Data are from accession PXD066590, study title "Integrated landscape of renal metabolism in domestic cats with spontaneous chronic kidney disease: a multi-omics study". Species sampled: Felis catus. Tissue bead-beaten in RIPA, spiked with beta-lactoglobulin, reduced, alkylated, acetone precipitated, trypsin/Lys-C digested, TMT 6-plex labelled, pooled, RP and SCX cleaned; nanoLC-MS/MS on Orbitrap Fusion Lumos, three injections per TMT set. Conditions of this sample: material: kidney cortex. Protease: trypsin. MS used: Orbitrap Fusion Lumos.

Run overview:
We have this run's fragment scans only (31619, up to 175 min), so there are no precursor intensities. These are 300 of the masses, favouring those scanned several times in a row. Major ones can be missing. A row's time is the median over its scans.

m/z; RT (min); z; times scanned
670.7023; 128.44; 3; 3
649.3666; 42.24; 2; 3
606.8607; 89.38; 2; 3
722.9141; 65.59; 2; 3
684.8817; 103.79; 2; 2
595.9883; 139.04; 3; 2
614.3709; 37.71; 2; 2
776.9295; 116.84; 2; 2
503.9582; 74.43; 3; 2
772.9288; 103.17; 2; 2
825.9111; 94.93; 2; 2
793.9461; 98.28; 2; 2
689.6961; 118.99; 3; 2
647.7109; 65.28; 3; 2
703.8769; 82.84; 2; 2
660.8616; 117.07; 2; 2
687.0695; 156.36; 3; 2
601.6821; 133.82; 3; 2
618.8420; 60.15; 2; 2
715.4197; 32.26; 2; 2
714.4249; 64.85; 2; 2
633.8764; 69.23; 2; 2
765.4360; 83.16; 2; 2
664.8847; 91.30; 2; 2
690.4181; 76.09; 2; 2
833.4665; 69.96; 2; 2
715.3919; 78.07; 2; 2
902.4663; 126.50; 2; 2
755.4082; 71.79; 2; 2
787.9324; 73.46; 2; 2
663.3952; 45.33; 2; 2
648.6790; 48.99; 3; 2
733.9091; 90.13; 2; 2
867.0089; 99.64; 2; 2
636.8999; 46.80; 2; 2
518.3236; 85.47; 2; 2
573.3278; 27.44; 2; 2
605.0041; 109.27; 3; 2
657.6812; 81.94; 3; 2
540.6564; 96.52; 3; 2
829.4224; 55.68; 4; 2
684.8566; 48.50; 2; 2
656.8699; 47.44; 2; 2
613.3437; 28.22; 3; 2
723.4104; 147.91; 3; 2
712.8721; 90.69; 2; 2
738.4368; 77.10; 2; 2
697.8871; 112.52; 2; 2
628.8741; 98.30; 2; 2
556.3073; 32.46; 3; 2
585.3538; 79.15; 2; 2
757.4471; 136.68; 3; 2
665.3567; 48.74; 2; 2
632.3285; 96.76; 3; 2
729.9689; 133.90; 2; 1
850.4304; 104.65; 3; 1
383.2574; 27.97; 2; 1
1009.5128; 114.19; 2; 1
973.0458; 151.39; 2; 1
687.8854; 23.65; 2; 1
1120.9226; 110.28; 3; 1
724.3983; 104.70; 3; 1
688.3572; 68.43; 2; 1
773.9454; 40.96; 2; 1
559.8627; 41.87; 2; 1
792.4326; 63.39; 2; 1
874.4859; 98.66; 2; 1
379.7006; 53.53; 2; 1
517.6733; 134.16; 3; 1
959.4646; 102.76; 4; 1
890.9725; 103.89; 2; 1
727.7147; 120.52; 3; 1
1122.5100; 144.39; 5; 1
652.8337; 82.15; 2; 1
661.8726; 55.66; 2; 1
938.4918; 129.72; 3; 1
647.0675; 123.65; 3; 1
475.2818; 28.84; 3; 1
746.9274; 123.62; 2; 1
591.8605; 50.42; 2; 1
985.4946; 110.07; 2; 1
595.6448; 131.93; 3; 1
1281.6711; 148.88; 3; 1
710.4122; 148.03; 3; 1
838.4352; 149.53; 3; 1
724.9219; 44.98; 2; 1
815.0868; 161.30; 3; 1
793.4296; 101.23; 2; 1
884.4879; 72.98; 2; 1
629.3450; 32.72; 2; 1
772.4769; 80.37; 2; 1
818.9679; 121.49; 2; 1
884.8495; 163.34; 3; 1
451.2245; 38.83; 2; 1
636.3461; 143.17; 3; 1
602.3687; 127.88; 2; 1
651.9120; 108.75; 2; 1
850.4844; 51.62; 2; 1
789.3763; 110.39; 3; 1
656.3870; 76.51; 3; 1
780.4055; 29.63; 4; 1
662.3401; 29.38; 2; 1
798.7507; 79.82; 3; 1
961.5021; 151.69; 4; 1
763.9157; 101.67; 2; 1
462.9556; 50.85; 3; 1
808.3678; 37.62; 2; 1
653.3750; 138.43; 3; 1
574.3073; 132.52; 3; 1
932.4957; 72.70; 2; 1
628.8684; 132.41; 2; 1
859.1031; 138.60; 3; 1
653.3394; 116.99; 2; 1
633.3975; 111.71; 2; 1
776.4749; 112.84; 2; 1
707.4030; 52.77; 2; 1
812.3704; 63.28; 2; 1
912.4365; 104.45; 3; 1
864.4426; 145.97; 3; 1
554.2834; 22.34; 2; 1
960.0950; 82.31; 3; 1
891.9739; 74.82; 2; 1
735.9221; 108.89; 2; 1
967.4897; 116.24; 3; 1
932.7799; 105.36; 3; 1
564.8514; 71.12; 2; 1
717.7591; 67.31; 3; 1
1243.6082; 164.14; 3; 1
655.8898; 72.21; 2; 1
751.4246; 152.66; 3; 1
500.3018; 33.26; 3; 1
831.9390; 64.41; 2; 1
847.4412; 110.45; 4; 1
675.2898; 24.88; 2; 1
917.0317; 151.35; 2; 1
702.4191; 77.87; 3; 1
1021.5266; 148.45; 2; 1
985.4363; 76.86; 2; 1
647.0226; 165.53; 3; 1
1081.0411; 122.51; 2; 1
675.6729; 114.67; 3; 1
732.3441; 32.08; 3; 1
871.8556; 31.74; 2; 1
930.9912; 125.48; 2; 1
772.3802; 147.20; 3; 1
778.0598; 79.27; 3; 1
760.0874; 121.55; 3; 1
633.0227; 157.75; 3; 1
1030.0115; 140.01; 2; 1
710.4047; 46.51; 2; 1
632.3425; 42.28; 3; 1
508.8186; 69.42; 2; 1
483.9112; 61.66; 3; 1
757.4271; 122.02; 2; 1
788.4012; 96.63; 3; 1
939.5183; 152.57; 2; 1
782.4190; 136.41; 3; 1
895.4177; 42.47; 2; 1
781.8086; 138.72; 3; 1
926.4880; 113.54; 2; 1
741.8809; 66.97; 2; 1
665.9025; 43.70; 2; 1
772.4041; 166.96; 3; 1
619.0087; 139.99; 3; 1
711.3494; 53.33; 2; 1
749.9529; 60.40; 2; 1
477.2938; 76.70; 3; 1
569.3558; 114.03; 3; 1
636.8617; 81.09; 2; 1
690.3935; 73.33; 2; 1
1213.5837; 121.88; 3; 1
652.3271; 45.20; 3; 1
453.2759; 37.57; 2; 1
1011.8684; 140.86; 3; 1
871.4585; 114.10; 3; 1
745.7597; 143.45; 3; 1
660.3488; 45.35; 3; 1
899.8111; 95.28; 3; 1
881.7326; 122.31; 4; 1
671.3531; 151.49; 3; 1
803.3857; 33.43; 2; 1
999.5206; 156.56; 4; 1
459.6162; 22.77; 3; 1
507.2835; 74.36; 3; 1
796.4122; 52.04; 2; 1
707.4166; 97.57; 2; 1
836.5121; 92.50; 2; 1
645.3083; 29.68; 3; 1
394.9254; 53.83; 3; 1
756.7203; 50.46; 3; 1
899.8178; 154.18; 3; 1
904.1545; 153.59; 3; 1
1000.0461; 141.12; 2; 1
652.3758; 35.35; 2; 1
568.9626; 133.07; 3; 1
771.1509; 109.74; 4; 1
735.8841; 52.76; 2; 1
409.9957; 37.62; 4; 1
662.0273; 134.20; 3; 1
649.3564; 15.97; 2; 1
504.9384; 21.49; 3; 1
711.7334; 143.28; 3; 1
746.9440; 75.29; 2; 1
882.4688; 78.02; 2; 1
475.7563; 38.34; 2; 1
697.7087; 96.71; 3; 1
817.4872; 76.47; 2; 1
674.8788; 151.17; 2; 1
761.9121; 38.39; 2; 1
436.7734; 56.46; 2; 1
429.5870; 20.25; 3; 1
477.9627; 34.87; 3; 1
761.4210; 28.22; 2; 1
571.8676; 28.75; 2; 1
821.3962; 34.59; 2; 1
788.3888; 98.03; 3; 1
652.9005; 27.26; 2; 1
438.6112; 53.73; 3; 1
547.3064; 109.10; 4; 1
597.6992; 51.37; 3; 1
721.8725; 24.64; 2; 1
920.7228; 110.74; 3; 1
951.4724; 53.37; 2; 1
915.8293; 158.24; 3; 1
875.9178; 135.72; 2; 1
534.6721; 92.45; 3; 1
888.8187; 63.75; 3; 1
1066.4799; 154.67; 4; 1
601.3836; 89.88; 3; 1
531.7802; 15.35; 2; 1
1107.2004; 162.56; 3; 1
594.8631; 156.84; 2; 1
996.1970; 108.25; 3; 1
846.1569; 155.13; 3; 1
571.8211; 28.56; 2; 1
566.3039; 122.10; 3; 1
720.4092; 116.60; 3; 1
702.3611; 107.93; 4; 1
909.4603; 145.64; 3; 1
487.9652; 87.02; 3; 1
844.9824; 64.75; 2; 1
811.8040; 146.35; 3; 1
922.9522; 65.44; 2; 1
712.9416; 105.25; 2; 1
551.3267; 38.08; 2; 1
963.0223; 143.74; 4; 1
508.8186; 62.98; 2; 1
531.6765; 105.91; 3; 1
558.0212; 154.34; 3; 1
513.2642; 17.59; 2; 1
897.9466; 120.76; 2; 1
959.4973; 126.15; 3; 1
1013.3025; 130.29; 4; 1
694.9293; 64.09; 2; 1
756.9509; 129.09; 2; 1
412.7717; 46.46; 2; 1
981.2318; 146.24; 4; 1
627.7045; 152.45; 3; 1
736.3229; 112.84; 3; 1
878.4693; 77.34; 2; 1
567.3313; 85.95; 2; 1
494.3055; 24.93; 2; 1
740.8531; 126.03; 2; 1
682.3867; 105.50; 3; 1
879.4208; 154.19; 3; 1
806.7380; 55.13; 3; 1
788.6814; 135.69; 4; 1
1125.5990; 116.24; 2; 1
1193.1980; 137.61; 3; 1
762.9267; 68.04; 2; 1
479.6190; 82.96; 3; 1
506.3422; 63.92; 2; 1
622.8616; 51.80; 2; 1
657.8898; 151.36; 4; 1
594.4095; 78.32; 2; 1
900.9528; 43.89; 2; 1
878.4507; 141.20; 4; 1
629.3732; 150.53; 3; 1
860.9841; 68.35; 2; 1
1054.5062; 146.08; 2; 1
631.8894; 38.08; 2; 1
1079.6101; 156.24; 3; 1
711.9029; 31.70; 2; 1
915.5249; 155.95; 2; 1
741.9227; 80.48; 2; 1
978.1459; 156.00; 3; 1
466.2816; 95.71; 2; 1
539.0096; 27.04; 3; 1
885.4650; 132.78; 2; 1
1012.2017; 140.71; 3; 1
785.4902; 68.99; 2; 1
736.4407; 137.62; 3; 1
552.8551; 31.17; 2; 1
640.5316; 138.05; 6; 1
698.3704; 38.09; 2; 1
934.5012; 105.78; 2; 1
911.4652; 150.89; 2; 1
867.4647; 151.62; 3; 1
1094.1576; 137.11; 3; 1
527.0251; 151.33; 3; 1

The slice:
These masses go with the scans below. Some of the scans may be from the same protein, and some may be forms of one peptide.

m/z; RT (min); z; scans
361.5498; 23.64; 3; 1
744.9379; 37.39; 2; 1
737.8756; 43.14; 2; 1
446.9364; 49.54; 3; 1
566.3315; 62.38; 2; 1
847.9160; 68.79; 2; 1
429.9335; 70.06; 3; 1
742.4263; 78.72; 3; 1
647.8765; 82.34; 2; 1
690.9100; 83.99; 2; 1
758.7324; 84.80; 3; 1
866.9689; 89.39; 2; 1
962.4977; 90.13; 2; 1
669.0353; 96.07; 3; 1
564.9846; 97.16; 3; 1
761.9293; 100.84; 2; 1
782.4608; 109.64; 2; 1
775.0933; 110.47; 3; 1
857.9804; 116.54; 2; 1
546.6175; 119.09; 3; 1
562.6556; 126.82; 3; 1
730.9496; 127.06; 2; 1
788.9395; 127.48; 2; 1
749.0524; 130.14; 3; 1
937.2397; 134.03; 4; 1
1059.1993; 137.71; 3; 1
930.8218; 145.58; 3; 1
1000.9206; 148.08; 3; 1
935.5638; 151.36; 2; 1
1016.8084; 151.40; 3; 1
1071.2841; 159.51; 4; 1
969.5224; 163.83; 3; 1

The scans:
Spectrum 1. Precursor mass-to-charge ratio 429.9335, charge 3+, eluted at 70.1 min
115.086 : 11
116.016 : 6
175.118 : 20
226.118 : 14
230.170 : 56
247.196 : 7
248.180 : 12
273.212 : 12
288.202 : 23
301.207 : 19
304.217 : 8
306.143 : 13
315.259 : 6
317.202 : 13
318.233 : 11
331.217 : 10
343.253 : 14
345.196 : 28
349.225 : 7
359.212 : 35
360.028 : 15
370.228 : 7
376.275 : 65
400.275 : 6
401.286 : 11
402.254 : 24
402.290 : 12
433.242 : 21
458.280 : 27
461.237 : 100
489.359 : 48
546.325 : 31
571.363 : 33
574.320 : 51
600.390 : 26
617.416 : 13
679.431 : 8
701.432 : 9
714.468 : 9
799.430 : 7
Fragment matches: 461.237: b2 | 376.275: y1 | 230.170: intact tag | 574.320: b3 | 489.359: y2 | 546.325: a3 | 600.390: y3-NH3 | 433.242: a2 | 301.207: b1 | 226.118: internal PQ | 617.416: y3 | 273.212: a1 | 714.468: y4 | 349.225: y4-NH3 2+ | 799.430: b5
Rank 1: (+229.16)-AC(+57.02)LPQIK(+229.16)
Chance of being right: 0.99
From: C2 domain-containing protein (CPNE3, A0ABI7XRD3)

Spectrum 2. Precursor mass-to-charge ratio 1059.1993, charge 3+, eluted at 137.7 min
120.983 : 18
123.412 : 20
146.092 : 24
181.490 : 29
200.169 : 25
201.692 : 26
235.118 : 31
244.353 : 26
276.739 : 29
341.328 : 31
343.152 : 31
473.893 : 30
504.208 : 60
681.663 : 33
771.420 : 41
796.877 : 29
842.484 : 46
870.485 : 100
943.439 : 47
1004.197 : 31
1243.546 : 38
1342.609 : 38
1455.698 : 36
Fragment matches: 870.485: b6 | 504.208: internal PYQD | 943.439: y7 | 842.484: a6 | 771.420: b5 | 1243.546: y10 | 1342.609: y11 | 1455.698: y12 | 235.118: internal PH | 796.877: y13 2+
Rank 1: (+229.16)-QTPQSVPYQDLPHLVNADGQYLFC(+57.02)R
Chance of being right: 0.90
From: Serine aminopeptidase S33 domain-containing protein (MGLL, A0ABI7WSU9)

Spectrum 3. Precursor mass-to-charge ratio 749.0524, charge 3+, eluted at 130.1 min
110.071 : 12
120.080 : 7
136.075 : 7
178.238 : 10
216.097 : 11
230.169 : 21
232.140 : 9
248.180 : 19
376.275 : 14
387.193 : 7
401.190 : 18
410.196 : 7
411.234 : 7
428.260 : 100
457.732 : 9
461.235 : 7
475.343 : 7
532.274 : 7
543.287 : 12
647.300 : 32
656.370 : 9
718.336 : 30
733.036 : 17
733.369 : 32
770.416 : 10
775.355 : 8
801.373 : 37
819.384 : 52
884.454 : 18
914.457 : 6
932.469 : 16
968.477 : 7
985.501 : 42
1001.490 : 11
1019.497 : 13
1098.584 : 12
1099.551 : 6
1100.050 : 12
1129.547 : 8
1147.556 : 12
Fragment matches: 428.260: y4 | 819.384: b6 | 985.501: y9 | 801.373: b6-H2O | 647.300: b4 | 718.336: b5 | 230.169: intact tag | 884.454: y8 | 932.469: b7 | 1019.497: b8 | 1098.584: y10 | 1147.556: b9 | 543.287: y5 | 1001.490: b8-H2O | 216.097: internal SQ | 770.416: y7 | 232.140: y2 | 656.370: y6 | 1129.547: b9-H2O | 461.235: b2 | 411.234: y4-NH3 | 968.477: y9-NH3 | 532.274: b3 | 914.457: b7-H2O
Rank 1: (+229.16)-AC(+57.02)ADATLSQITNNIDPVGR
Chance of being right: 0.99
From: G protein subunit beta 1 (GNB1, A0ABI8AFA2)

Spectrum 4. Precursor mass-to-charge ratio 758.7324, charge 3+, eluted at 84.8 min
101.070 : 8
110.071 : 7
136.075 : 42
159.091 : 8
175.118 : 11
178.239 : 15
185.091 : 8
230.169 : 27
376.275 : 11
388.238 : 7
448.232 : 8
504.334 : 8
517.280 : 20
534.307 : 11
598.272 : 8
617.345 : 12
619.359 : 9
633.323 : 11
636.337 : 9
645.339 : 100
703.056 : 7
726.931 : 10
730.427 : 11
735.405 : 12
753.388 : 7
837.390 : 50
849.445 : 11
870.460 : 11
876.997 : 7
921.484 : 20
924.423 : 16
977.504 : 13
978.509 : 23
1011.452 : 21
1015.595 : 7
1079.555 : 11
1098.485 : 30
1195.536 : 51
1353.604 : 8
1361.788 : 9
Fragment matches: 230.169: intact tag | 977.504: b6 | 735.405: b4 | 376.275: y1 | 870.460: y5 | 849.445: b5 | 636.337: b3 | 619.359: y3 | 101.070: imm(Q) | 504.334: y2 | 159.091: imm(W) | 110.071: imm(H)
Rank 1: (+229.16)-C(+57.02)VFVNQWQINHDQK(+229.16)
Chance of being right: 0.90
From: Cytochrome P450 1A1 (CYP1A1, Q5KQT7)
Likely co-fragmented peptide: (+229.16)-ASEQIYGTPSSSPYEC(+57.02)LR [z=3] - 175.118: y1 | 388.238: b2 | 448.232: y3 | 517.280: b3 | 645.339: b4 | 837.390: y6 | 921.484: b6 | 924.423: y7 | 978.509: b7 | 1011.452: y8 | 1079.555: b8 | 1098.485: y9 | 1195.536: y10 | 1353.604: y12

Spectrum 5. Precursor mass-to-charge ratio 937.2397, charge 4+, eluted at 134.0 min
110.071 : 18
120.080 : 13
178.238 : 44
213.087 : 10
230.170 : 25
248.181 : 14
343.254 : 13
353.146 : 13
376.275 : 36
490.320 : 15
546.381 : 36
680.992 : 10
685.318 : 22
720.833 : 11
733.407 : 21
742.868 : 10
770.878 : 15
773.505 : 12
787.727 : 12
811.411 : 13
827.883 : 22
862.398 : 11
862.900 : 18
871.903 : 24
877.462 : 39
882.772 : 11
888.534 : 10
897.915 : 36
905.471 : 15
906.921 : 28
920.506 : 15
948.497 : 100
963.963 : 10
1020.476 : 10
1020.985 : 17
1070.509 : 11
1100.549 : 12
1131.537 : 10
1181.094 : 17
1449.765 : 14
Fragment matches: 376.275: y1 | 897.915: b16-H2O 2+ | 546.381: y3 | 906.921: b16 2+ | 230.170: intact tag | 827.883: b14 2+ | 685.318: b11 2+ | 110.071: imm(H) | 862.900: b15-H2O 2+ isotope | 1020.985: b18 2+ isotope | 773.505: y5 | 862.398: b15-H2O 2+ | 720.833: b12 2+ | 1020.476: b18 2+ | 888.534: y6
Rank 1: (+229.16)-YGHTAGEATHDAVDSAINVGVTAYNIDNIGIK(+229.16) selected as M+1
Chance of being right: 0.85
Competing matches: (+229.16)-YGHTAGEATHDAVDSAIN(+0.98)VGVTAYNIDNIGIK(+229.16) - 0.05
From: MIT domain-containing protein (SPART, A0ABI7ZCJ8)

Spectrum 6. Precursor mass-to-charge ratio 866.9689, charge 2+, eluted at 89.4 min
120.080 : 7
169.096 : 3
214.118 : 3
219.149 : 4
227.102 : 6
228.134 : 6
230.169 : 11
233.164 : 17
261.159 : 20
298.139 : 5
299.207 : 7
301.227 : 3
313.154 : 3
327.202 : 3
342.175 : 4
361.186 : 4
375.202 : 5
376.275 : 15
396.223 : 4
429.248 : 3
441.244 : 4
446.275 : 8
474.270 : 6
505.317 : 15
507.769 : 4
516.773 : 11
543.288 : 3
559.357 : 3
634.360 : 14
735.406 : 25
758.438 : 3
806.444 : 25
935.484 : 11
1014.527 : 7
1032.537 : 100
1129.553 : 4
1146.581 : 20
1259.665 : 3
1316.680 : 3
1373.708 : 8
Fragment matches: 1032.537: y7 | 806.444: y5 | 735.406: y4 | 261.159: b2 | 1146.581: y8 | 233.164: a2 | 376.275: y1 | 505.317: y2 | 634.360: y3 | 230.169: intact tag | 935.484: y6 | 516.773: y7 2+ | 1373.708: y11 | 446.275: a5 | 120.080: imm(F) | 1014.527: y7-H2O | 228.134: internal LN | 474.270: b5 | 227.102: internal PE | 298.139: internal PEA | 507.769: y7-H2O 2+ | 342.175: internal GGLN | 1129.553: y8-NH3 | 361.186: internal FVGG | 1316.680: y10 | 214.118: internal VGG | 1259.665: y9 | 327.202: internal VGGL
Rank 1: IFVGGLNPEATEEK(+229.16)
Chance of being right: 0.99
From: Heterogeneous nuclear ribonucleoprotein A/B (Q9XSY6)

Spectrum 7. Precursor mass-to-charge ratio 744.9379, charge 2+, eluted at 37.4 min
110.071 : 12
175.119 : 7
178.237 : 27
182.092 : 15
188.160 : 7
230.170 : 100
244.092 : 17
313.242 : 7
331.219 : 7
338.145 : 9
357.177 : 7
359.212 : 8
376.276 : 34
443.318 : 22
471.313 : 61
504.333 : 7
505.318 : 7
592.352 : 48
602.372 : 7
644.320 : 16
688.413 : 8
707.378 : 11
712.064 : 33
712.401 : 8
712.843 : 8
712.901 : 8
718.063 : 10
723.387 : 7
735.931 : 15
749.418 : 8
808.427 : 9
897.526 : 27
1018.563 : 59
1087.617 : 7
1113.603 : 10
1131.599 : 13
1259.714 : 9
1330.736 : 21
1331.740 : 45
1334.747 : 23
Fragment matches: 230.170: intact tag | 471.313: b2 | 1018.563: y7 | 592.352: y3 | 376.276: y1 | 897.526: b6 | 443.318: a2 | 735.931: precursor-H2O 2+ | 707.378: y4 | 1113.603: b8 | 808.427: y5 | 688.413: y8 2+ | 505.318: y2
Rank 1: (+42.01)-AK(+229.16)PLTDSEK(+229.16)
Chance of being right: 0.99
From: Alpha-1,4 glucan phosphorylase (PYGL, A0ABI7VWS2)

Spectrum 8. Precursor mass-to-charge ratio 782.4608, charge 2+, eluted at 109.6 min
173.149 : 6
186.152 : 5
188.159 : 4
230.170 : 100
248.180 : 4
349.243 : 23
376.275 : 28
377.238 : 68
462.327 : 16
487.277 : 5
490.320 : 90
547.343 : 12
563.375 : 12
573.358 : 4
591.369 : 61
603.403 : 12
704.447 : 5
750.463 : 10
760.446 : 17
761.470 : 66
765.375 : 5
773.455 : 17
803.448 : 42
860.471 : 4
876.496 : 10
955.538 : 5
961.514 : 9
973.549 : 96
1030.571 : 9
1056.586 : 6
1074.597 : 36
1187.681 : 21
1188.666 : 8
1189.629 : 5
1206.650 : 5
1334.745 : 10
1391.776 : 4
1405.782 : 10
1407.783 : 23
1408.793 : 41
Fragment matches: 230.170: intact tag | 973.549: y7 | 490.320: b2 | 377.238: b1 | 761.470: y5 | 591.369: b3 | 803.448: b5 | 1074.597: b8 | 376.275: y1 | 349.243: a1 | 1187.681: y9 | 773.455: precursor-H2O 2+ | 462.327: a2 | 563.375: a3 | 603.403: y3 | 876.496: y6 | 961.514: b7 | 1056.586: b8-H2O | 487.277: y7 2+ | 955.538: y7-H2O | 704.447: y4 | 573.358: b3-H2O | 860.471: b6
Rank 1: (+229.16)-FLTPDGTINK(+229.16)
Chance of being right: 0.99
From: Cytochrome P450 1A1 (CYP1A1, Q5KQT7)

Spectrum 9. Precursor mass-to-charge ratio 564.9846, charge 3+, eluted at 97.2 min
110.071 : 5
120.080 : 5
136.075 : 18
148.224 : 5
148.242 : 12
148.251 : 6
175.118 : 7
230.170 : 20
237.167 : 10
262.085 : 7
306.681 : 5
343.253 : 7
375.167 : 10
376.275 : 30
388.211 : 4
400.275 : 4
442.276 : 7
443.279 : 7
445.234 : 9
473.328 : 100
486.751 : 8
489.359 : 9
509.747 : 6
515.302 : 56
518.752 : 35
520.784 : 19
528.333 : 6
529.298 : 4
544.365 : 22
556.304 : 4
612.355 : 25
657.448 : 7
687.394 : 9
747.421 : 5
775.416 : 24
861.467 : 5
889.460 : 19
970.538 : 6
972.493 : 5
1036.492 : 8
Fragment matches: 473.328: y2 | 515.302: b3 | 376.275: y1 | 612.355: b4 | 775.416: b5 | 544.365: y3 | 230.170: intact tag | 889.460: b6 | 136.075: imm(Y) | 237.167: y2 2+ | 375.167: internal PYN | 1036.492: b7 | 657.448: y4 | 262.085: internal NM(+15.99) | 747.421: a5 | 861.467: a6 | 972.493: b7-CH4SO | 400.275: b2
Rank 1: (+229.16)-GLDPYNM(+15.99)LAPK(+229.16)
Chance of being right: 0.99
From: Cytochrome c oxidase subunit 5B, mitochondrial (COX5B, A0ABI7XDT4)

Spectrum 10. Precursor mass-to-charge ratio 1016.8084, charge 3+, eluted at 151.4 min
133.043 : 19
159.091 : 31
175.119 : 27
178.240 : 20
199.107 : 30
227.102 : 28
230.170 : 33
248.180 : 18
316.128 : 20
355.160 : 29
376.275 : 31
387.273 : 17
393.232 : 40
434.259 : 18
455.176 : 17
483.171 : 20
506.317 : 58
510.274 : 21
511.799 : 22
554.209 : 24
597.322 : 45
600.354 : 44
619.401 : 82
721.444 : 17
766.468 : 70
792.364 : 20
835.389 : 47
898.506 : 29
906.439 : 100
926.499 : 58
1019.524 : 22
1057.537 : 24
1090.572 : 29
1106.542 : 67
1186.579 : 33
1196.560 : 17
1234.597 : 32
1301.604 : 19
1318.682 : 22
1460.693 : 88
Fragment matches: 1460.693: y12 | 619.401: b3 | 766.468: b4 | 1106.542: y9 | 926.499: b5 | 506.317: b2 | 835.389: y6 | 393.232: b1 | 1186.579: b7 | 230.170: intact tag | 1234.597: y10 | 199.107: internal EP-CO | 898.506: a5 | 355.160: internal PEQ | 227.102: internal EP | 175.119: y1 | 1057.537: b6 | 1301.604: b8 | 133.043: imm(C(cam)) | 387.273: y3
Rank 1: (+229.16)-YLLFC(+57.02)MEN(+0.98)SAEPEQSLAC(+57.02)QC(+57.02)LVR
Chance of being right: 0.98
From: Beta-lactoglobulin (LGB, P02754, Bos taurus), a common contaminant

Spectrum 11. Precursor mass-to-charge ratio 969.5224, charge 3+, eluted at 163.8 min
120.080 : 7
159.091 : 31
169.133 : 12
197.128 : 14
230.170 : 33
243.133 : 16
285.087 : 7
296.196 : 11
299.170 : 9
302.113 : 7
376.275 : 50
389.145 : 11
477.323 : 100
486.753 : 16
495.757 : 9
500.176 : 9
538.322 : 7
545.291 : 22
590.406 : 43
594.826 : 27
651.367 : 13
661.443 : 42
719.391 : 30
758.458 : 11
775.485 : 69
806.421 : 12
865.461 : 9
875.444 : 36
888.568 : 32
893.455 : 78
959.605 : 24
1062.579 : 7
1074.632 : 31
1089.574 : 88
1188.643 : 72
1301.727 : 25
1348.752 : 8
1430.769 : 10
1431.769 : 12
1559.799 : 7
Fragment matches: 477.323: y2 | 1089.574: b8 | 893.455: b6 | 1188.643: b9 | 775.485: y5 | 376.275: y1 | 590.406: y3 | 661.443: y4 | 875.444: b6-H2O | 230.170: intact tag | 888.568: y6 | 159.091: imm(W) | 1074.632: y8 | 719.391: b4 | 1301.727: b10 | 959.605: y7 | 243.133: internal LE | 197.128: internal PV | 806.421: b5 | 169.133: internal PV-CO | 1431.769: b11 isotope | 389.145: internal SWD | 758.458: y5-NH3 | 296.196: internal PVV | 1430.769: b11 | 299.170: internal ALN | 865.461: a6 | 538.322: internal PVVLE | 302.113: internal WD | 120.080: imm(F) | 1559.799: b12
Rank 1: (+229.16)-LFNDSSPVVLEESWDALNAITK(+229.16)
Chance of being right: 0.99
From: TOG domain-containing protein (GCN1, A0ABI7ZU50)

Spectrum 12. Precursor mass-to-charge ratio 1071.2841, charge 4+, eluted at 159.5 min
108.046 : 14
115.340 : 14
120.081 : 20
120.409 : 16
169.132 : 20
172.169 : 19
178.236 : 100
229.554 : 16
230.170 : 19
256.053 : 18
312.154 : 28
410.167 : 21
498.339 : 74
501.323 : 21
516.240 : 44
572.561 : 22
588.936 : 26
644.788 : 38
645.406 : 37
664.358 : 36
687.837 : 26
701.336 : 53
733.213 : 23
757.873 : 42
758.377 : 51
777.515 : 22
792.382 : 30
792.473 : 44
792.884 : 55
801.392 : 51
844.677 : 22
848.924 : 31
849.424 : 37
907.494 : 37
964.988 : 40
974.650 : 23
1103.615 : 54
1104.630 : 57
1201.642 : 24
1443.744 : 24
Fragment matches: 498.339: y4 | 792.884: b11-NH3 2+ | 1103.615: y9 | 701.336: b9 2+ | 758.377: b10 2+ isotope | 801.392: b11 2+ | 792.473: y6 | 516.240: b6 2+ | 757.873: b10 2+ | 644.788: b8 2+ | 645.406: y5 | 907.494: y7 | 849.424: b12-NH3 2+ | 664.358: b3 | 848.924: b12-H2O 2+ | 792.382: b11-H2O 2+ | 312.154: internal PVD | 410.167: internal DFF | 120.081: imm(F) | 230.170: intact tag
Rank 1: (+229.16)-RYDHDDQELLSIVNLSNEFGDGTASGNPVDFFPILR selected as M+2
Chance of being right: 0.70
Competing matches: (+229.16)-RYDHDDQELLSIVN(+0.98)LSNEFGDGTASGNPVDFFPILR selected as M+1 - 0.15
From: Cytochrome P450 1A1 (CYP1A1, Q5KQT7)

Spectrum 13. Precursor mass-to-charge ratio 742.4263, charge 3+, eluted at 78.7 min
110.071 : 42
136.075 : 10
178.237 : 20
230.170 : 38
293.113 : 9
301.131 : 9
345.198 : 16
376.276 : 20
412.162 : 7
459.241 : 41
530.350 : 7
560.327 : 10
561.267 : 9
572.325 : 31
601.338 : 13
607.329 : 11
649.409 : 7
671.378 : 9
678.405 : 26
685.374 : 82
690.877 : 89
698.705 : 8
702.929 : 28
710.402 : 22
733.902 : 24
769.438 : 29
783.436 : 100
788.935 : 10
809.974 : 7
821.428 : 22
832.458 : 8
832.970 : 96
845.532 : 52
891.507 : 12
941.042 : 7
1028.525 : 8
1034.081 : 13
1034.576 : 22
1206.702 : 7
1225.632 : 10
Fragment matches: 690.877: b8 2+ | 845.532: y6 | 230.170: intact tag | 702.929: y9 2+ | 821.428: b5 | 376.276: y1 | 345.198: b1 | 891.507: y12 2+ | 607.329: b3 | 136.075: imm(Y) | 788.935: b10 2+ | 560.327: internal DSK(+229.16) | 832.458: b11 2+ | 809.974: y11 2+ | 649.409: y4 | 941.042: y13 2+
Rank 1: (+229.16)-DVYVDSK(+229.16)DPVSSVK(+229.16)
Chance of being right: 0.99
From: NADH dehydrogenase [ubiquinone] 1 alpha subcomplex assembly factor 4 (NDUFAF4, A0ABI7WVU3)

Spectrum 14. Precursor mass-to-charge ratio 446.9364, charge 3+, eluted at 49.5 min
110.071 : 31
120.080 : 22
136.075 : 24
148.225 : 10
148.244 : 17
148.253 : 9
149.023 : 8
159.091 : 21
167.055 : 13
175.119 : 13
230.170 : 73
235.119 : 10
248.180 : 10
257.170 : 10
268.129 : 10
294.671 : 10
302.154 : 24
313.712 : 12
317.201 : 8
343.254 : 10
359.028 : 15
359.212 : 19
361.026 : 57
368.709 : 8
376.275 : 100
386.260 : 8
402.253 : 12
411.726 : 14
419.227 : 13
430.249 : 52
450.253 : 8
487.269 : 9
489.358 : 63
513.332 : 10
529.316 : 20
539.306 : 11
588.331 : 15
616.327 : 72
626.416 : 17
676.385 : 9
Fragment matches: 376.275: y1 | 230.170: intact tag | 616.327: b3 | 489.358: y2 | 430.249: b2 | 110.071: imm(H) | 159.091: imm(W) | 359.212: b1 | 626.416: y3 | 588.331: a3 | 402.253: a2 | 313.712: y3 2+ | 235.119: internal PH
Rank 1: (+229.16)-EAWPHIK(+229.16)
Chance of being right: 0.99
From: 6-phosphogluconate dehydrogenase, decarboxylating (PGD, A0ABI8A0Y7)

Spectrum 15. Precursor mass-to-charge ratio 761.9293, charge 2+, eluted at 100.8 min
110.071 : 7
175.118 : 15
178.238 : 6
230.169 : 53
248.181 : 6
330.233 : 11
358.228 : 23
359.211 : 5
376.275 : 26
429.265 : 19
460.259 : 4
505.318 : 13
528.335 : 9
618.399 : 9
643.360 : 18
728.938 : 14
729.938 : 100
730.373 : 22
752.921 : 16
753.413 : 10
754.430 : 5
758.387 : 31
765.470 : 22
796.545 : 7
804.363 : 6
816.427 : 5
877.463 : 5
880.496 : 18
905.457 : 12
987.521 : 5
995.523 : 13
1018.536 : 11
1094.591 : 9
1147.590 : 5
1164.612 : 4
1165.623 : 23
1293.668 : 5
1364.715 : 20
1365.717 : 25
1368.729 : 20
Fragment matches: 230.169: intact tag | 758.387: b5 | 376.275: y1 | 1165.623: y8 | 358.228: b1 | 765.470: y4 | 429.265: b2 | 643.360: b4 | 880.496: y5 | 752.921: precursor-H2O 2+ | 505.318: y2 | 995.523: y6 | 905.457: b6 | 330.233: a1 | 1018.536: b7 | 753.413: precursor-NH3 2+ | 528.335: b3 | 618.399: y3 | 1094.591: y7 | 877.463: a6 | 1147.590: b8
Rank 1: (+229.16)-QAVDDFIEK(+229.16)
Chance of being right: 0.99
From: 6-phosphogluconate dehydrogenase, decarboxylating (PGD, A0ABI8A0Y7)

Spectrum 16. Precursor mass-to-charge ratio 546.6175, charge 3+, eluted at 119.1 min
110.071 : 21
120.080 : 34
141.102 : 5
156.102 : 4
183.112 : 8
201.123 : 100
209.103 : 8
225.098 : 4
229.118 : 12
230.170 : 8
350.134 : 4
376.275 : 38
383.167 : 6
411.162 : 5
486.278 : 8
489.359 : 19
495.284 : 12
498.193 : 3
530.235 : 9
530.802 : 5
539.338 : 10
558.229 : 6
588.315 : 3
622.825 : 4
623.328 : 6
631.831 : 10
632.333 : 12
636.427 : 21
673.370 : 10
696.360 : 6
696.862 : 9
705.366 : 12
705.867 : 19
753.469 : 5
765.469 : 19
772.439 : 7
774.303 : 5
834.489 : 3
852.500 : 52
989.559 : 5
Fragment matches: 201.123: a2 | 852.500: y5 | 376.275: y1 | 120.080: imm(F) | 636.427: y3 | 110.071: imm(H) | 489.359: y2 | 705.867: y10 2+ isotope | 765.469: y4 | 632.333: y9 2+ isotope | 229.118: b2 | 495.284: y6 2+ | 705.366: y10 2+ | 631.831: y9 2+ | 696.862: y10-H2O 2+ isotope | 230.170: intact tag | 486.278: y6-H2O 2+ | 209.103: internal AH | 623.328: y9-H2O 2+ isotope | 696.360: y10-H2O 2+ | 530.802: y7 2+ | 989.559: y6 | 411.162: internal SDAH | 622.825: y9-H2O 2+ | 225.098: internal HS | 350.134: internal FSD | 588.315: y8 2+ | 834.489: y5-H2O
Rank 1: DLFSDAHSEFLK(+229.16)
Chance of being right: 0.99
From: Protein disulfide-isomerase (PDIA3, A0ABI8ACP4)

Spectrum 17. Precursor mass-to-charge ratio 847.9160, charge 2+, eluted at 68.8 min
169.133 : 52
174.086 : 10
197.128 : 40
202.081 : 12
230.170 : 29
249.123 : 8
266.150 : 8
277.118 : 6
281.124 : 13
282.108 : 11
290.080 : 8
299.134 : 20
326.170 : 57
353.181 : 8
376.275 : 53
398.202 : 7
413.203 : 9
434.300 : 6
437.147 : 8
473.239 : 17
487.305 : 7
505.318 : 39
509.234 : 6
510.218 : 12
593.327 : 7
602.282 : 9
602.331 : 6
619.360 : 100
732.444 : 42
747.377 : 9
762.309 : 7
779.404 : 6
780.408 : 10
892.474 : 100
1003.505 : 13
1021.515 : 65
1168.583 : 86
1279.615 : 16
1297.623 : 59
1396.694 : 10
Fragment matches: 892.474: y5 | 619.360: y3 | 1168.583: y7 | 1021.515: y6 | 1297.623: y8 | 326.170: internal PVE | 376.275: y1 | 169.133: internal PV-CO | 732.444: y4 | 197.128: internal PV | 505.318: y2 | 230.170: intact tag | 299.134: b3 | 473.239: internal PVEF | 1279.615: y8-H2O | 1003.505: y6-H2O | 281.124: b3-H2O | 202.081: b2 | 510.218: b5-NH3 | 282.108: b3-NH3 | 174.086: a2 | 1396.694: y9 | 747.377: y10 2+ | 413.203: internal SPVE | 602.282: internal PVEFE | 437.147: internal FEC(+57.02) | 290.080: internal EC(+57.02) | 249.123: internal EF-CO | 487.305: y2-H2O | 762.309: internal PVEFEC(+57.02) | 398.202: b4 | 509.234: b5-H2O | 602.331: y3-NH3 | 277.118: internal EF
Rank 1: NSPVEFEC(+57.02)INEK(+229.16)
Chance of being right: 0.99
From: C2 domain-containing protein (CPNE3, A0ABI7XRD3)

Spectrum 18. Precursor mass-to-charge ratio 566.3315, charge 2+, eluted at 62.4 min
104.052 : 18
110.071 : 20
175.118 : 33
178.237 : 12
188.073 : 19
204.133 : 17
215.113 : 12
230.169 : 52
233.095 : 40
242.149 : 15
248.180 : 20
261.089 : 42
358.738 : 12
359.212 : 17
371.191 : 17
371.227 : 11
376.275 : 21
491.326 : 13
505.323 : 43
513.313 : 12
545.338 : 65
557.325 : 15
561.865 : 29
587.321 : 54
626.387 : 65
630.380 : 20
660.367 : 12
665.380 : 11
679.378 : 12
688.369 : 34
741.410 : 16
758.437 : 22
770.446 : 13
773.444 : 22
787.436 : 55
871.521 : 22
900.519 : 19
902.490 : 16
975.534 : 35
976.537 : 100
Fragment matches: 545.338: y5 | 787.436: b5 | 587.321: b3 | 230.169: intact tag | 688.369: b4 | 175.118: y1 | 773.444: y7 | 900.519: b6 | 359.212: b1 | 557.325: precursor-H2O 2+ | 660.367: y6 | 215.113: y2-NH3 | 371.227: internal TVIG
Rank 1: (+229.16)-ELDTVIGR
Chance of being right: 0.99
From: Cytochrome P450 1A1 (CYP1A1, Q5KQT7)

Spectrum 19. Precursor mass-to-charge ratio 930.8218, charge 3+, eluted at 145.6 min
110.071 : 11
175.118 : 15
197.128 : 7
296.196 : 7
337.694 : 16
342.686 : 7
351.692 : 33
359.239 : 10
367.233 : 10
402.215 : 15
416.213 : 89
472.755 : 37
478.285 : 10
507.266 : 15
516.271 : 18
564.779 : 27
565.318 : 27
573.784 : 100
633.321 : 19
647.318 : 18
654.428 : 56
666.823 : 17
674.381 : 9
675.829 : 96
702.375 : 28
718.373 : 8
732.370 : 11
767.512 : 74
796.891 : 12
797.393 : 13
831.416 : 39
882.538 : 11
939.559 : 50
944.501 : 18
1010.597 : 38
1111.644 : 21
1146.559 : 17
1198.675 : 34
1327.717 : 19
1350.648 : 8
Fragment matches: 573.784: b8 2+ | 675.829: b10 2+ | 416.213: b5 2+ | 767.512: y7 | 654.428: y6 | 939.559: y9 | 831.416: b5 | 1010.597: y10 | 472.755: b6 2+ | 1198.675: y12 | 351.692: b4 2+ | 702.375: b4 | 565.318: b3 | 564.779: b8-H2O 2+ | 1111.644: y11 | 1327.717: y13 | 944.501: b6 | 647.318: b9 2+ | 516.271: b7 2+ | 1146.559: b8 | 666.823: b10-H2O 2+ | 507.266: b7-H2O 2+ | 175.118: y1 | 797.393: b12 2+ isotope | 796.891: b12 2+ | 732.370: b11 2+ | 882.538: y8 | 110.071: imm(H) | 478.285: b2 | 359.239: y3 | 367.233: internal PVVA | 674.381: a4 | 1350.648: b10 | 197.128: internal PV | 342.686: b4-H2O 2+ | 296.196: internal PVV
Rank 1: (+229.16)-TFSHELSDFGLESTAGDIPVVAIR
Chance of being right: 0.99
From: Protein disulfide-isomerase (PDIA3, A0ABI8ACP4)

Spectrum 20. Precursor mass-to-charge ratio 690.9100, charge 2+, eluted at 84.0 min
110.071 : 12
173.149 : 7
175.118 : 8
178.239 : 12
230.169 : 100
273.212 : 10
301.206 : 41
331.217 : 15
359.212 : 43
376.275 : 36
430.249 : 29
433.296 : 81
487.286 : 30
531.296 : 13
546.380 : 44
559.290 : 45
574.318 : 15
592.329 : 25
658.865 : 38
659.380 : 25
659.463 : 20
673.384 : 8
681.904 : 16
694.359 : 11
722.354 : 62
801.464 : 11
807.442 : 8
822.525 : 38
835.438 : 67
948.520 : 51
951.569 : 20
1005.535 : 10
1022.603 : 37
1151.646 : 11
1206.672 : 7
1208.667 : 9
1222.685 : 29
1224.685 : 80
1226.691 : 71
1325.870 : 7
Fragment matches: 230.169: intact tag | 433.296: y2 | 835.438: b5 | 722.354: b4 | 948.520: b6 | 559.290: b3 | 546.380: y3 | 359.212: b1 | 822.525: y5 | 1022.603: y7 | 376.275: y1 | 430.249: b2 | 659.463: y4 | 951.569: y6 | 681.904: precursor-H2O 2+ | 331.217: a1 | 531.296: a3 | 694.359: a4 | 1005.535: b7 | 807.442: a5
Rank 1: (+229.16)-EAEYLIGK(+229.16)
Chance of being right: 0.99
From: Cytochrome P450 1A1 (CYP1A1, Q5KQT7)

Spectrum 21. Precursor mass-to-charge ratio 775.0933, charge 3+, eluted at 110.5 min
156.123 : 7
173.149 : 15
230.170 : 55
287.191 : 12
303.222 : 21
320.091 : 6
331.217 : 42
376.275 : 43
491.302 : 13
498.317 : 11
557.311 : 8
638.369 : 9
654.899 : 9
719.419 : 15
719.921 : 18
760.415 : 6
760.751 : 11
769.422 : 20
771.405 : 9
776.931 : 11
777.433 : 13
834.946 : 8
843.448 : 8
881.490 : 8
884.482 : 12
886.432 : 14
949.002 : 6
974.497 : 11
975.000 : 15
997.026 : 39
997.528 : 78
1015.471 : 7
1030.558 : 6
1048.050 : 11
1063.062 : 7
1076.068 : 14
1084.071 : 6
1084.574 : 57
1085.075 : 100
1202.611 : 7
Fragment matches: 997.528: y13 2+ isotope | 230.170: intact tag | 376.275: y1 | 331.217: b1 | 997.026: y13 2+ | 303.222: a1 | 769.422: precursor-NH3 3+ | 719.921: y8 2+ isotope | 975.000: b13 2+ isotope | 719.419: y8 2+ | 886.432: b6 | 491.302: y2 | 777.433: y9 2+ isotope | 776.931: y9 2+ | 974.497: b13 2+ | 498.317: y4 2+ | 654.899: y7 2+ | 771.405: b5 | 638.369: y3 | 557.311: b3 | 843.448: b11 2+ | 1015.471: b7
Rank 1: (+229.16)-TPEVDDEALEK(+229.16)FDK(+229.16)
Chance of being right: 0.99
From: Beta-lactoglobulin (LGB, P02754, Bos taurus), a common contaminant

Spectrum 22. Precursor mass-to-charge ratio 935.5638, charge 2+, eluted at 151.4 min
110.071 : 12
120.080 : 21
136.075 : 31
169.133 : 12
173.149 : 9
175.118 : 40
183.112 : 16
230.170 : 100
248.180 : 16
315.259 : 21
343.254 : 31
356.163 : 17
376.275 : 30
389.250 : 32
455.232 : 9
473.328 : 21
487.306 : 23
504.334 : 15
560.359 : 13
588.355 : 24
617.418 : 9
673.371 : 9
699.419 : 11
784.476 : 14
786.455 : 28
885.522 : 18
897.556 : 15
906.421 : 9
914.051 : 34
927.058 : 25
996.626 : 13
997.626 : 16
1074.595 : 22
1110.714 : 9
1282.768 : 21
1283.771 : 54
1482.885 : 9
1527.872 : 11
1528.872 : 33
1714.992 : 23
Fragment matches: 230.170: intact tag | 175.118: y1 | 389.250: y3 | 343.254: b1 | 588.355: b4 | 487.306: b3 | 315.259: a1 | 1282.768: y12 | 997.626: b8 isotope | 897.556: b7 | 784.476: b6 | 560.359: a4 | 996.626: b8 | 1527.872: y15
Rank 1: (+229.16)-IGSTPVLVLSGLDTIR
Chance of being right: 0.99
From: Cytochrome P450 1A1 (CYP1A1, Q5KQT7) (or a close relative)

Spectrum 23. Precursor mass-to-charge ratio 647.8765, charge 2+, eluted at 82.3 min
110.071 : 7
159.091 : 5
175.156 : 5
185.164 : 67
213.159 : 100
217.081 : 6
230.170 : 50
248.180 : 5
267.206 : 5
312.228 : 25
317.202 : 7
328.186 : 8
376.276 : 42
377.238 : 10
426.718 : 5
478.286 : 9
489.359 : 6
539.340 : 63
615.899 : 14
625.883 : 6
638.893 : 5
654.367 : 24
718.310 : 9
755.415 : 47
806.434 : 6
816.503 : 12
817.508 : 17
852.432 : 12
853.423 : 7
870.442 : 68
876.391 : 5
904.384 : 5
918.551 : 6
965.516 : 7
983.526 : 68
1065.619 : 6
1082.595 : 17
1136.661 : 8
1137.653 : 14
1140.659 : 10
Fragment matches: 213.159: b2 | 983.526: y6 | 870.442: y5 | 185.164: a2 | 539.340: y2 | 230.170: intact tag | 755.415: y4 | 376.276: y1 | 312.228: b3 | 654.367: y3 | 1082.595: y7 | 852.432: y5-H2O | 328.186: internal VLD | 853.423: y5-NH3 | 965.516: y6-H2O | 217.081: internal DT | 426.718: y5-H2O 2+
Rank 1: VLVLDTDYK(+229.16)
Chance of being right: 0.99
From: Beta-lactoglobulin (LGB, P02754, Bos taurus), a common contaminant

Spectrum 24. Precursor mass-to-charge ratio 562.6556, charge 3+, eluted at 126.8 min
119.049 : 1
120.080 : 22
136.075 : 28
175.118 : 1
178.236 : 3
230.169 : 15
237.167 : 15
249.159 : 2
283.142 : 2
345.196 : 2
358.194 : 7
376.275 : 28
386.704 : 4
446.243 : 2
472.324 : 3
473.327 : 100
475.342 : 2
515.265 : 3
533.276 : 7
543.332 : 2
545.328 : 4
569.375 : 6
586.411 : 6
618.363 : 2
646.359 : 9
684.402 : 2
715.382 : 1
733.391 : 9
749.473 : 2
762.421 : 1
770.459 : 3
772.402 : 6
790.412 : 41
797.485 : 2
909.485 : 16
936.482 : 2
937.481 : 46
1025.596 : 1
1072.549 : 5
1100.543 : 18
Fragment matches: 473.327: y2 | 937.481: b7 | 790.412: b6 | 136.075: imm(Y) | 376.275: y1 | 120.080: imm(F) | 1100.543: b8 | 909.485: a7 | 230.169: intact tag | 237.167: y2 2+ | 733.391: b5 | 646.359: b4 | 533.276: b3 | 586.411: y3 | 772.402: b6-H2O | 1072.549: a8 | 515.265: b3-H2O | 749.473: y4 | 345.196: b1 | 446.243: b2 | 618.363: a4 | 715.382: b5-H2O | 762.421: a6
Rank 1: (+229.16)-DTSLSGFYIPK(+229.16)
Chance of being right: 0.99
From: Cytochrome P450 1A1 (CYP1A1, Q5KQT7)

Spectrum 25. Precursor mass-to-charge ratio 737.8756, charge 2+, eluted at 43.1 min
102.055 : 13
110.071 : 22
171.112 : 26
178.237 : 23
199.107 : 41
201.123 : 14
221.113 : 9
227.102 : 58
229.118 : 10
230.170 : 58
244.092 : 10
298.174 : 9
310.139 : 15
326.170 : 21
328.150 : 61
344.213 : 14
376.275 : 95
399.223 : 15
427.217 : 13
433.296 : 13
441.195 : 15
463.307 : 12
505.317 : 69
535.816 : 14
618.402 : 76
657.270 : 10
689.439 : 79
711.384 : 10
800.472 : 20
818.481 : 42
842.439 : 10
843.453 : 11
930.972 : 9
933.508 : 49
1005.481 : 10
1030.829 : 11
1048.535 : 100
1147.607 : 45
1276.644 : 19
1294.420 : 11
Fragment matches: 1048.535: y7 | 376.275: y1 | 689.439: y4 | 618.402: y3 | 505.317: y2 | 328.150: b3 | 230.170: intact tag | 227.102: internal PE | 933.508: y6 | 1147.607: y8 | 818.481: y5 | 199.107: b2 | 171.112: a2 | 326.170: internal PEV | 800.472: y5-H2O | 1276.644: y9 | 441.195: internal PEVD | 310.139: b3-H2O | 399.223: a4 | 201.123: internal EV-CO | 102.055: imm(E) | 427.217: b4 | 657.270: b6 | 229.118: internal EV
Rank 1: TPEVDDEALEK(+229.16)
Chance of being right: 0.99
From: Beta-lactoglobulin (LGB, P02754, Bos taurus), a common contaminant

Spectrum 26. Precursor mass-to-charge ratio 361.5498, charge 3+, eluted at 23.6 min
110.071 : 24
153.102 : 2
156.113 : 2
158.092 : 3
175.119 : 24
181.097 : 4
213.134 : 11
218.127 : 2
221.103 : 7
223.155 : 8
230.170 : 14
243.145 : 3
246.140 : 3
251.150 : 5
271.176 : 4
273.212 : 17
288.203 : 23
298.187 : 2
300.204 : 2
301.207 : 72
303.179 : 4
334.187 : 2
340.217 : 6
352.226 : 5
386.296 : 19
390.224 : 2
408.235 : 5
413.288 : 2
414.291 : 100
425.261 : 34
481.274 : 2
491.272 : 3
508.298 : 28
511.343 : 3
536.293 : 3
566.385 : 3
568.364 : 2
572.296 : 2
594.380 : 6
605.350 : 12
Fragment matches: 414.291: b2 | 301.207: b1 | 425.261: y3 | 508.298: y4-CH4SO | 175.119: y1 | 110.071: imm(H) | 288.203: y2 | 386.296: a2 | 273.212: a1 | 230.170: intact tag | 605.350: y5-CH4SO | 213.134: y3 2+ | 223.155: internal HI-CO | 594.380: b4-CH4SO | 340.217: precursor-CH4SO 3+ | 408.235: y3-NH3 | 251.150: internal HI | 271.176: y2-NH3 | 511.343: b3 | 158.092: y1-NH3 | 572.296: y4
Rank 1: (+229.16)-ALPM(+15.99)HIR
Chance of being right: 0.99
From: Beta-lactoglobulin (LGB, P02754, Bos taurus), a common contaminant

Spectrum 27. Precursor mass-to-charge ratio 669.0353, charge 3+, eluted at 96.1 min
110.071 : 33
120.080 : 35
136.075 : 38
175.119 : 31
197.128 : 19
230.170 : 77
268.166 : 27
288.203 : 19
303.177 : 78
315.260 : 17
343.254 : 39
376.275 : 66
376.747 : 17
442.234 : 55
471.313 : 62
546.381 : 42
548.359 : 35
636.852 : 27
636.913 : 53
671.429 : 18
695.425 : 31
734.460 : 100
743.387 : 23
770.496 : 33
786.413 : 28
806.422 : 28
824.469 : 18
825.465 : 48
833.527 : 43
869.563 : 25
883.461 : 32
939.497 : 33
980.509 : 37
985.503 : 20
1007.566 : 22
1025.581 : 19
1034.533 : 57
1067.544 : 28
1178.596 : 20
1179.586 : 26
Fragment matches: 230.170: intact tag | 471.313: b2 | 442.234: y8 2+ | 825.465: b5 | 343.254: b1 | 980.509: y9 | 883.461: y8 | 175.119: y1 | 786.413: y7 | 1067.544: y10 | 1007.566: b7-H2O | 1025.581: b7 | 315.260: a1
Rank 1: (+229.16)-LQPQEISPPPTANLDR
Chance of being right: 0.99
From: Focal adhesion kinase 1 (PTK2, A0ABI7WGA3)

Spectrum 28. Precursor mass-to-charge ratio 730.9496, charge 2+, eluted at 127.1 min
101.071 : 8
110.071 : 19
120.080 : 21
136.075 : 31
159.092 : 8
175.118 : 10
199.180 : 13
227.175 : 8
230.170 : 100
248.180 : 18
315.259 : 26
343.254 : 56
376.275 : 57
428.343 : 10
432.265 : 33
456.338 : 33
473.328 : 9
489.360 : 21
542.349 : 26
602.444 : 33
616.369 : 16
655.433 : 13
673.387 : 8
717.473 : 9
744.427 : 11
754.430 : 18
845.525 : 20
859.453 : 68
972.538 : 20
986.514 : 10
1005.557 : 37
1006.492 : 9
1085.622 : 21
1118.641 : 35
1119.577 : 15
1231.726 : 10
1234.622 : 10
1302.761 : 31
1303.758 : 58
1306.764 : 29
Fragment matches: 230.170: intact tag | 859.453: b6 | 376.275: y1 | 343.254: b1 | 1005.557: y7 | 1118.641: y8 | 602.444: y3 | 456.338: b2 | 315.259: a1 | 489.360: y2 | 1085.622: b8 | 972.538: b7 | 845.525: y6 | 616.369: b3 | 199.180: internal IL-CO | 744.427: b5 | 428.343: a2 | 717.473: y4 | 673.387: b4 | 227.175: internal IL
Rank 1: (+229.16)-LLC(+57.02)GADILK(+229.16)
Chance of being right: 0.99
From: Nicotinamide-nucleotide adenylyltransferase (NMNAT3, A0ABI7XRB7)

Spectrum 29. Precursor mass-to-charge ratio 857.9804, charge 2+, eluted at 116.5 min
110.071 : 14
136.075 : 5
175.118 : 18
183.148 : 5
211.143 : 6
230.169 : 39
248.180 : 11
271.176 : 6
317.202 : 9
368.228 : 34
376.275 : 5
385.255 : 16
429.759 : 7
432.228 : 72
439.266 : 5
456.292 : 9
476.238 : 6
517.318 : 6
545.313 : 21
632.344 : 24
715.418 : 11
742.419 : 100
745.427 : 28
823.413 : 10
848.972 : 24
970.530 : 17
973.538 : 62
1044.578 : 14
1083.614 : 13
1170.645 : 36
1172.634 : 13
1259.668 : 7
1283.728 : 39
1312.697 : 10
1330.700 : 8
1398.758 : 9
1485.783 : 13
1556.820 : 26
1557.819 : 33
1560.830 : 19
Fragment matches: 742.419: y7 | 432.228: b2 | 973.538: b7 | 230.169: intact tag | 1283.728: y12 | 1170.645: y11 | 368.228: y3-NH3 | 745.427: b5 | 632.344: b4 | 848.972: precursor-H2O 2+ | 545.313: b3 | 175.118: y1 | 970.530: y9 | 385.255: y3 | 1044.578: b8 | 1083.614: y10 | 1172.634: b9 | 1312.697: b11-H2O | 1398.758: y13 | 456.292: y4 | 317.202: b1 | 1330.700: b11 | 1259.668: b10 | 517.318: a3 | 211.143: internal PL | 271.176: y2-NH3 | 439.266: y4-NH3 | 183.148: internal PL-CO
Rank 1: (+229.16)-SDISLLDAQSAPLR
Chance of being right: 0.99
From: Beta-lactoglobulin (LGB, P02754, Bos taurus), a common contaminant

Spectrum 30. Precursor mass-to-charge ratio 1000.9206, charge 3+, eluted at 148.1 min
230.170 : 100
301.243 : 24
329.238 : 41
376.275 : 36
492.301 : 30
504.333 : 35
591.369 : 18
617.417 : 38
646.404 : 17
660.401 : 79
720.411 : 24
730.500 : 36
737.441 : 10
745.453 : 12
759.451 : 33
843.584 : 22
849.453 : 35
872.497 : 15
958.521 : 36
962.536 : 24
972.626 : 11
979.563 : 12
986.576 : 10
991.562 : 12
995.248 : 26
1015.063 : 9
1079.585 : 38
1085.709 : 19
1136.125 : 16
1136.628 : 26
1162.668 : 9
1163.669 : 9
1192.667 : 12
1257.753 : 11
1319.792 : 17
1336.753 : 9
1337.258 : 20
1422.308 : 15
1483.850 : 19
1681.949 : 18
Fragment matches: 230.170: intact tag | 660.401: b7 2+ | 329.238: b1 | 617.417: y3 | 1079.585: b15 2+ | 376.275: y1 | 958.521: b13 2+ | 730.500: y4 | 504.333: y2 | 849.453: b5 | 759.451: b9 2+ | 492.301: b2 | 995.248: precursor-NH3 3+ | 1136.628: b16 2+ isotope | 301.243: a1 | 962.536: b6 | 720.411: b4 | 843.584: y5 | 1337.258: y19 2+ isotope | 1085.709: y7 | 1483.850: y11 | 1681.949: y13 | 591.369: b3 | 1319.792: b7 | 1136.125: b16 2+ | 872.497: b11 2+ | 1192.667: b17 2+ | 1257.753: y9 | 972.626: y6 | 1336.753: y19 2+ | 1015.063: b14 2+
Rank 1: (+229.16)-VYVEELK(+229.16)PTPEGDLEILLQK(+229.16)
Chance of being right: 0.99
From: Beta-lactoglobulin (LGB, P02754, Bos taurus), a common contaminant

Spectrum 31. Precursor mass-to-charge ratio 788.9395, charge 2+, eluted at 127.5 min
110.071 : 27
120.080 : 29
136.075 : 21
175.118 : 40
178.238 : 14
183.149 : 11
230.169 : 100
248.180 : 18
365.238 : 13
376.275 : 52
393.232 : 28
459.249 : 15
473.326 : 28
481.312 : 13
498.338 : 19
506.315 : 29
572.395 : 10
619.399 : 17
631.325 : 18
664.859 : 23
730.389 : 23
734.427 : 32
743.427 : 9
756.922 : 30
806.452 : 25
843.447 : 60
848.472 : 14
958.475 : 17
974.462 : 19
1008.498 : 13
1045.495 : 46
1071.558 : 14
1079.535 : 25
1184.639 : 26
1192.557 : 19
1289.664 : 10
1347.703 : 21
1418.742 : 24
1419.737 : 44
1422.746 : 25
Fragment matches: 230.169: intact tag | 843.447: y7 | 175.118: y1 | 734.427: b4 | 506.315: b2 | 393.232: b1 | 1184.639: y10 | 1079.535: b7 | 136.075: imm(Y) | 498.338: y4 | 619.399: b3 | 958.475: y8 | 1071.558: y9 | 848.472: b5 | 365.238: a1 | 1008.498: b6 | 481.312: y4-NH3 | 1289.664: b9
Rank 1: (+229.16)-YLLDNC(+57.02)APLLR
Chance of being right: 0.99
From: TOG domain-containing protein (GCN1, A0ABI7ZU50)

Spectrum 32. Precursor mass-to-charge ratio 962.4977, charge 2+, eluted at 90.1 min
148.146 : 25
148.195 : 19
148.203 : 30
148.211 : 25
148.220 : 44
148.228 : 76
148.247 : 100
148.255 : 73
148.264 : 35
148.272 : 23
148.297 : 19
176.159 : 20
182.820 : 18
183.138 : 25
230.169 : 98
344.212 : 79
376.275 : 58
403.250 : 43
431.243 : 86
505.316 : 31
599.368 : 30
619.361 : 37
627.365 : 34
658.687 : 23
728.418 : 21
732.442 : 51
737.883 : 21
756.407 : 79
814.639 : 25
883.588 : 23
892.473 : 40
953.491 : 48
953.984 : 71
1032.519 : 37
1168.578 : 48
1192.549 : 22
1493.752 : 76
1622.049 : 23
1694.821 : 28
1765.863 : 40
Against scan 17, this peptide measures about 229.16 Da heavier. Recurring here: scan 17's y1, y2, y3, y4, y5 and y7. Shifted by that mass: scan 17's b2 to 431.243, b4 to 627.365.
Fragment matches: 230.169: intact tag | 431.243: b2 | 756.407: b5 | 344.212: b1 | 1493.752: y10 | 953.984: precursor-NH3 2+ | 376.275: y1 | 732.442: y4 | 953.491: precursor-H2O 2+ | 1168.578: y7 | 403.250: a2 | 892.473: y5 | 619.361: y3 | 1032.519: b7 | 627.365: b4 | 505.316: y2 | 599.368: a4 | 1192.549: b8
Rank 1: (+229.16)-NSPVEFEC(+57.02)INEK(+229.16)
Chance of being right: 0.99
From: C2 domain-containing protein (CPNE3, A0ABI7XRD3)

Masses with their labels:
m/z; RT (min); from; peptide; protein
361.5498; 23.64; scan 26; (+229.16)-ALPM(+15.99)HIR; LGB of Bos taurus, a contaminant
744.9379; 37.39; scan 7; (+42.01)-AK(+229.16)PLTDSEK(+229.16); PYGL
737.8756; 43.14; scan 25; TPEVDDEALEK(+229.16); LGB of Bos taurus, a contaminant
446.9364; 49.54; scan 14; (+229.16)-EAWPHIK(+229.16); PGD
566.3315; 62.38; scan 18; (+229.16)-ELDTVIGR; CYP1A1
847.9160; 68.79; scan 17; NSPVEFEC(+57.02)INEK(+229.16); CPNE3
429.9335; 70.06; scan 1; (+229.16)-AC(+57.02)LPQIK(+229.16); CPNE3
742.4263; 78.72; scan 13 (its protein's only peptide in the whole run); (+229.16)-DVYVDSK(+229.16)DPVSSVK(+229.16); NDUFAF4 (rests on one peptide)
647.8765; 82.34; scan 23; VLVLDTDYK(+229.16); LGB of Bos taurus, a contaminant
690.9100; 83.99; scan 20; (+229.16)-EAEYLIGK(+229.16); CYP1A1
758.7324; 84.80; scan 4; (+229.16)-C(+57.02)VFVNQWQINHDQK(+229.16); CYP1A1
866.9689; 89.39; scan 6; IFVGGLNPEATEEK(+229.16); Heterogeneous nuclear ribonucleoprotein A/B (Q9XSY6)
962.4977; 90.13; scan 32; (+229.16)-NSPVEFEC(+57.02)INEK(+229.16); CPNE3
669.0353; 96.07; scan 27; (+229.16)-LQPQEISPPPTANLDR; PTK2
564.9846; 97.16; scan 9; (+229.16)-GLDPYNM(+15.99)LAPK(+229.16); COX5B
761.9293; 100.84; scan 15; (+229.16)-QAVDDFIEK(+229.16); PGD
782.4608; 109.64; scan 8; (+229.16)-FLTPDGTINK(+229.16); CYP1A1
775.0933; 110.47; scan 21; (+229.16)-TPEVDDEALEK(+229.16)FDK(+229.16); LGB of Bos taurus, a contaminant
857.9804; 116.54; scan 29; (+229.16)-SDISLLDAQSAPLR; LGB of Bos taurus, a contaminant
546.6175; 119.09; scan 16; DLFSDAHSEFLK(+229.16); PDIA3
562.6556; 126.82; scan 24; (+229.16)-DTSLSGFYIPK(+229.16); CYP1A1
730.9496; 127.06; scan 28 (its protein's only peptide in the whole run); (+229.16)-LLC(+57.02)GADILK(+229.16); NMNAT3 (rests on one peptide)
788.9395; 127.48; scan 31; (+229.16)-YLLDNC(+57.02)APLLR; GCN1
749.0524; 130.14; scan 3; (+229.16)-AC(+57.02)ADATLSQITNNIDPVGR; GNB1
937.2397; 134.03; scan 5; (+229.16)-YGHTAGEATHDAVDSAINVGVTAYNIDNIGIK(+229.16) selected as M+1; SPART
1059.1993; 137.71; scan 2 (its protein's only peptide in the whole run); (+229.16)-QTPQSVPYQDLPHLVNADGQYLFC(+57.02)R; MGLL (rests on one peptide)
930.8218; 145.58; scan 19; (+229.16)-TFSHELSDFGLESTAGDIPVVAIR; PDIA3
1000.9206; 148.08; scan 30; (+229.16)-VYVEELK(+229.16)PTPEGDLEILLQK(+229.16); LGB of Bos taurus, a contaminant
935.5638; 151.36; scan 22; (+229.16)-IGSTPVLVLSGLDTIR; CYP1A1 (or a close relative)
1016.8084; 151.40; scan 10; (+229.16)-YLLFC(+57.02)MEN(+0.98)SAEPEQSLAC(+57.02)QC(+57.02)LVR; LGB of Bos taurus, a contaminant
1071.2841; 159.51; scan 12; (+229.16)-RYDHDDQELLSIVNLSNEFGDGTASGNPVDFFPILR selected as M+2 (uncertain); CYP1A1
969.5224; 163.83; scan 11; (+229.16)-LFNDSSPVVLEESWDALNAITK(+229.16); GCN1

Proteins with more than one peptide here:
- Scans 1, 17 and 32: 2 peptides of C2 domain-containing protein (CPNE3, A0ABI7XRD3). These scans cover residues 242-253 and 384-390 of its 533 residues.
- Scans 4, 8, 12, 18, 20, 22 and 24: 7 peptides of Cytochrome P450 1A1 (CYP1A1, Q5KQT7). These scans cover residues 83-98, 171-178, 211-246, 351-358, 398-408, 411-424 and 437-446 of its 517 residues. 1 of the peptides could also come from a close relative.
- Scans 10, 21, 23, 25, 26, 29 and 30: 7 peptides of Beta-lactoglobulin (LGB, P02754, Bos taurus), a common contaminant. These scans cover residues 43-76, 108-116, 118-154 and 158-164 of its 178 residues.
- Scans 11 and 31: 2 peptides of TOG domain-containing protein (GCN1, A0ABI7ZU50). These scans cover residues 285-295 and 2244-2265 of its 2715 residues.
- Scans 14 and 15: 2 peptides of 6-phosphogluconate dehydrogenase, decarboxylating (PGD, A0ABI8A0Y7). These scans cover residues 79-87 and 148-154 of its 483 residues.
- Scans 16 and 19: 2 peptides of Protein disulfide-isomerase (PDIA3, A0ABI8ACP4). These scans cover residues 162-173 and 306-329 of its 505 residues.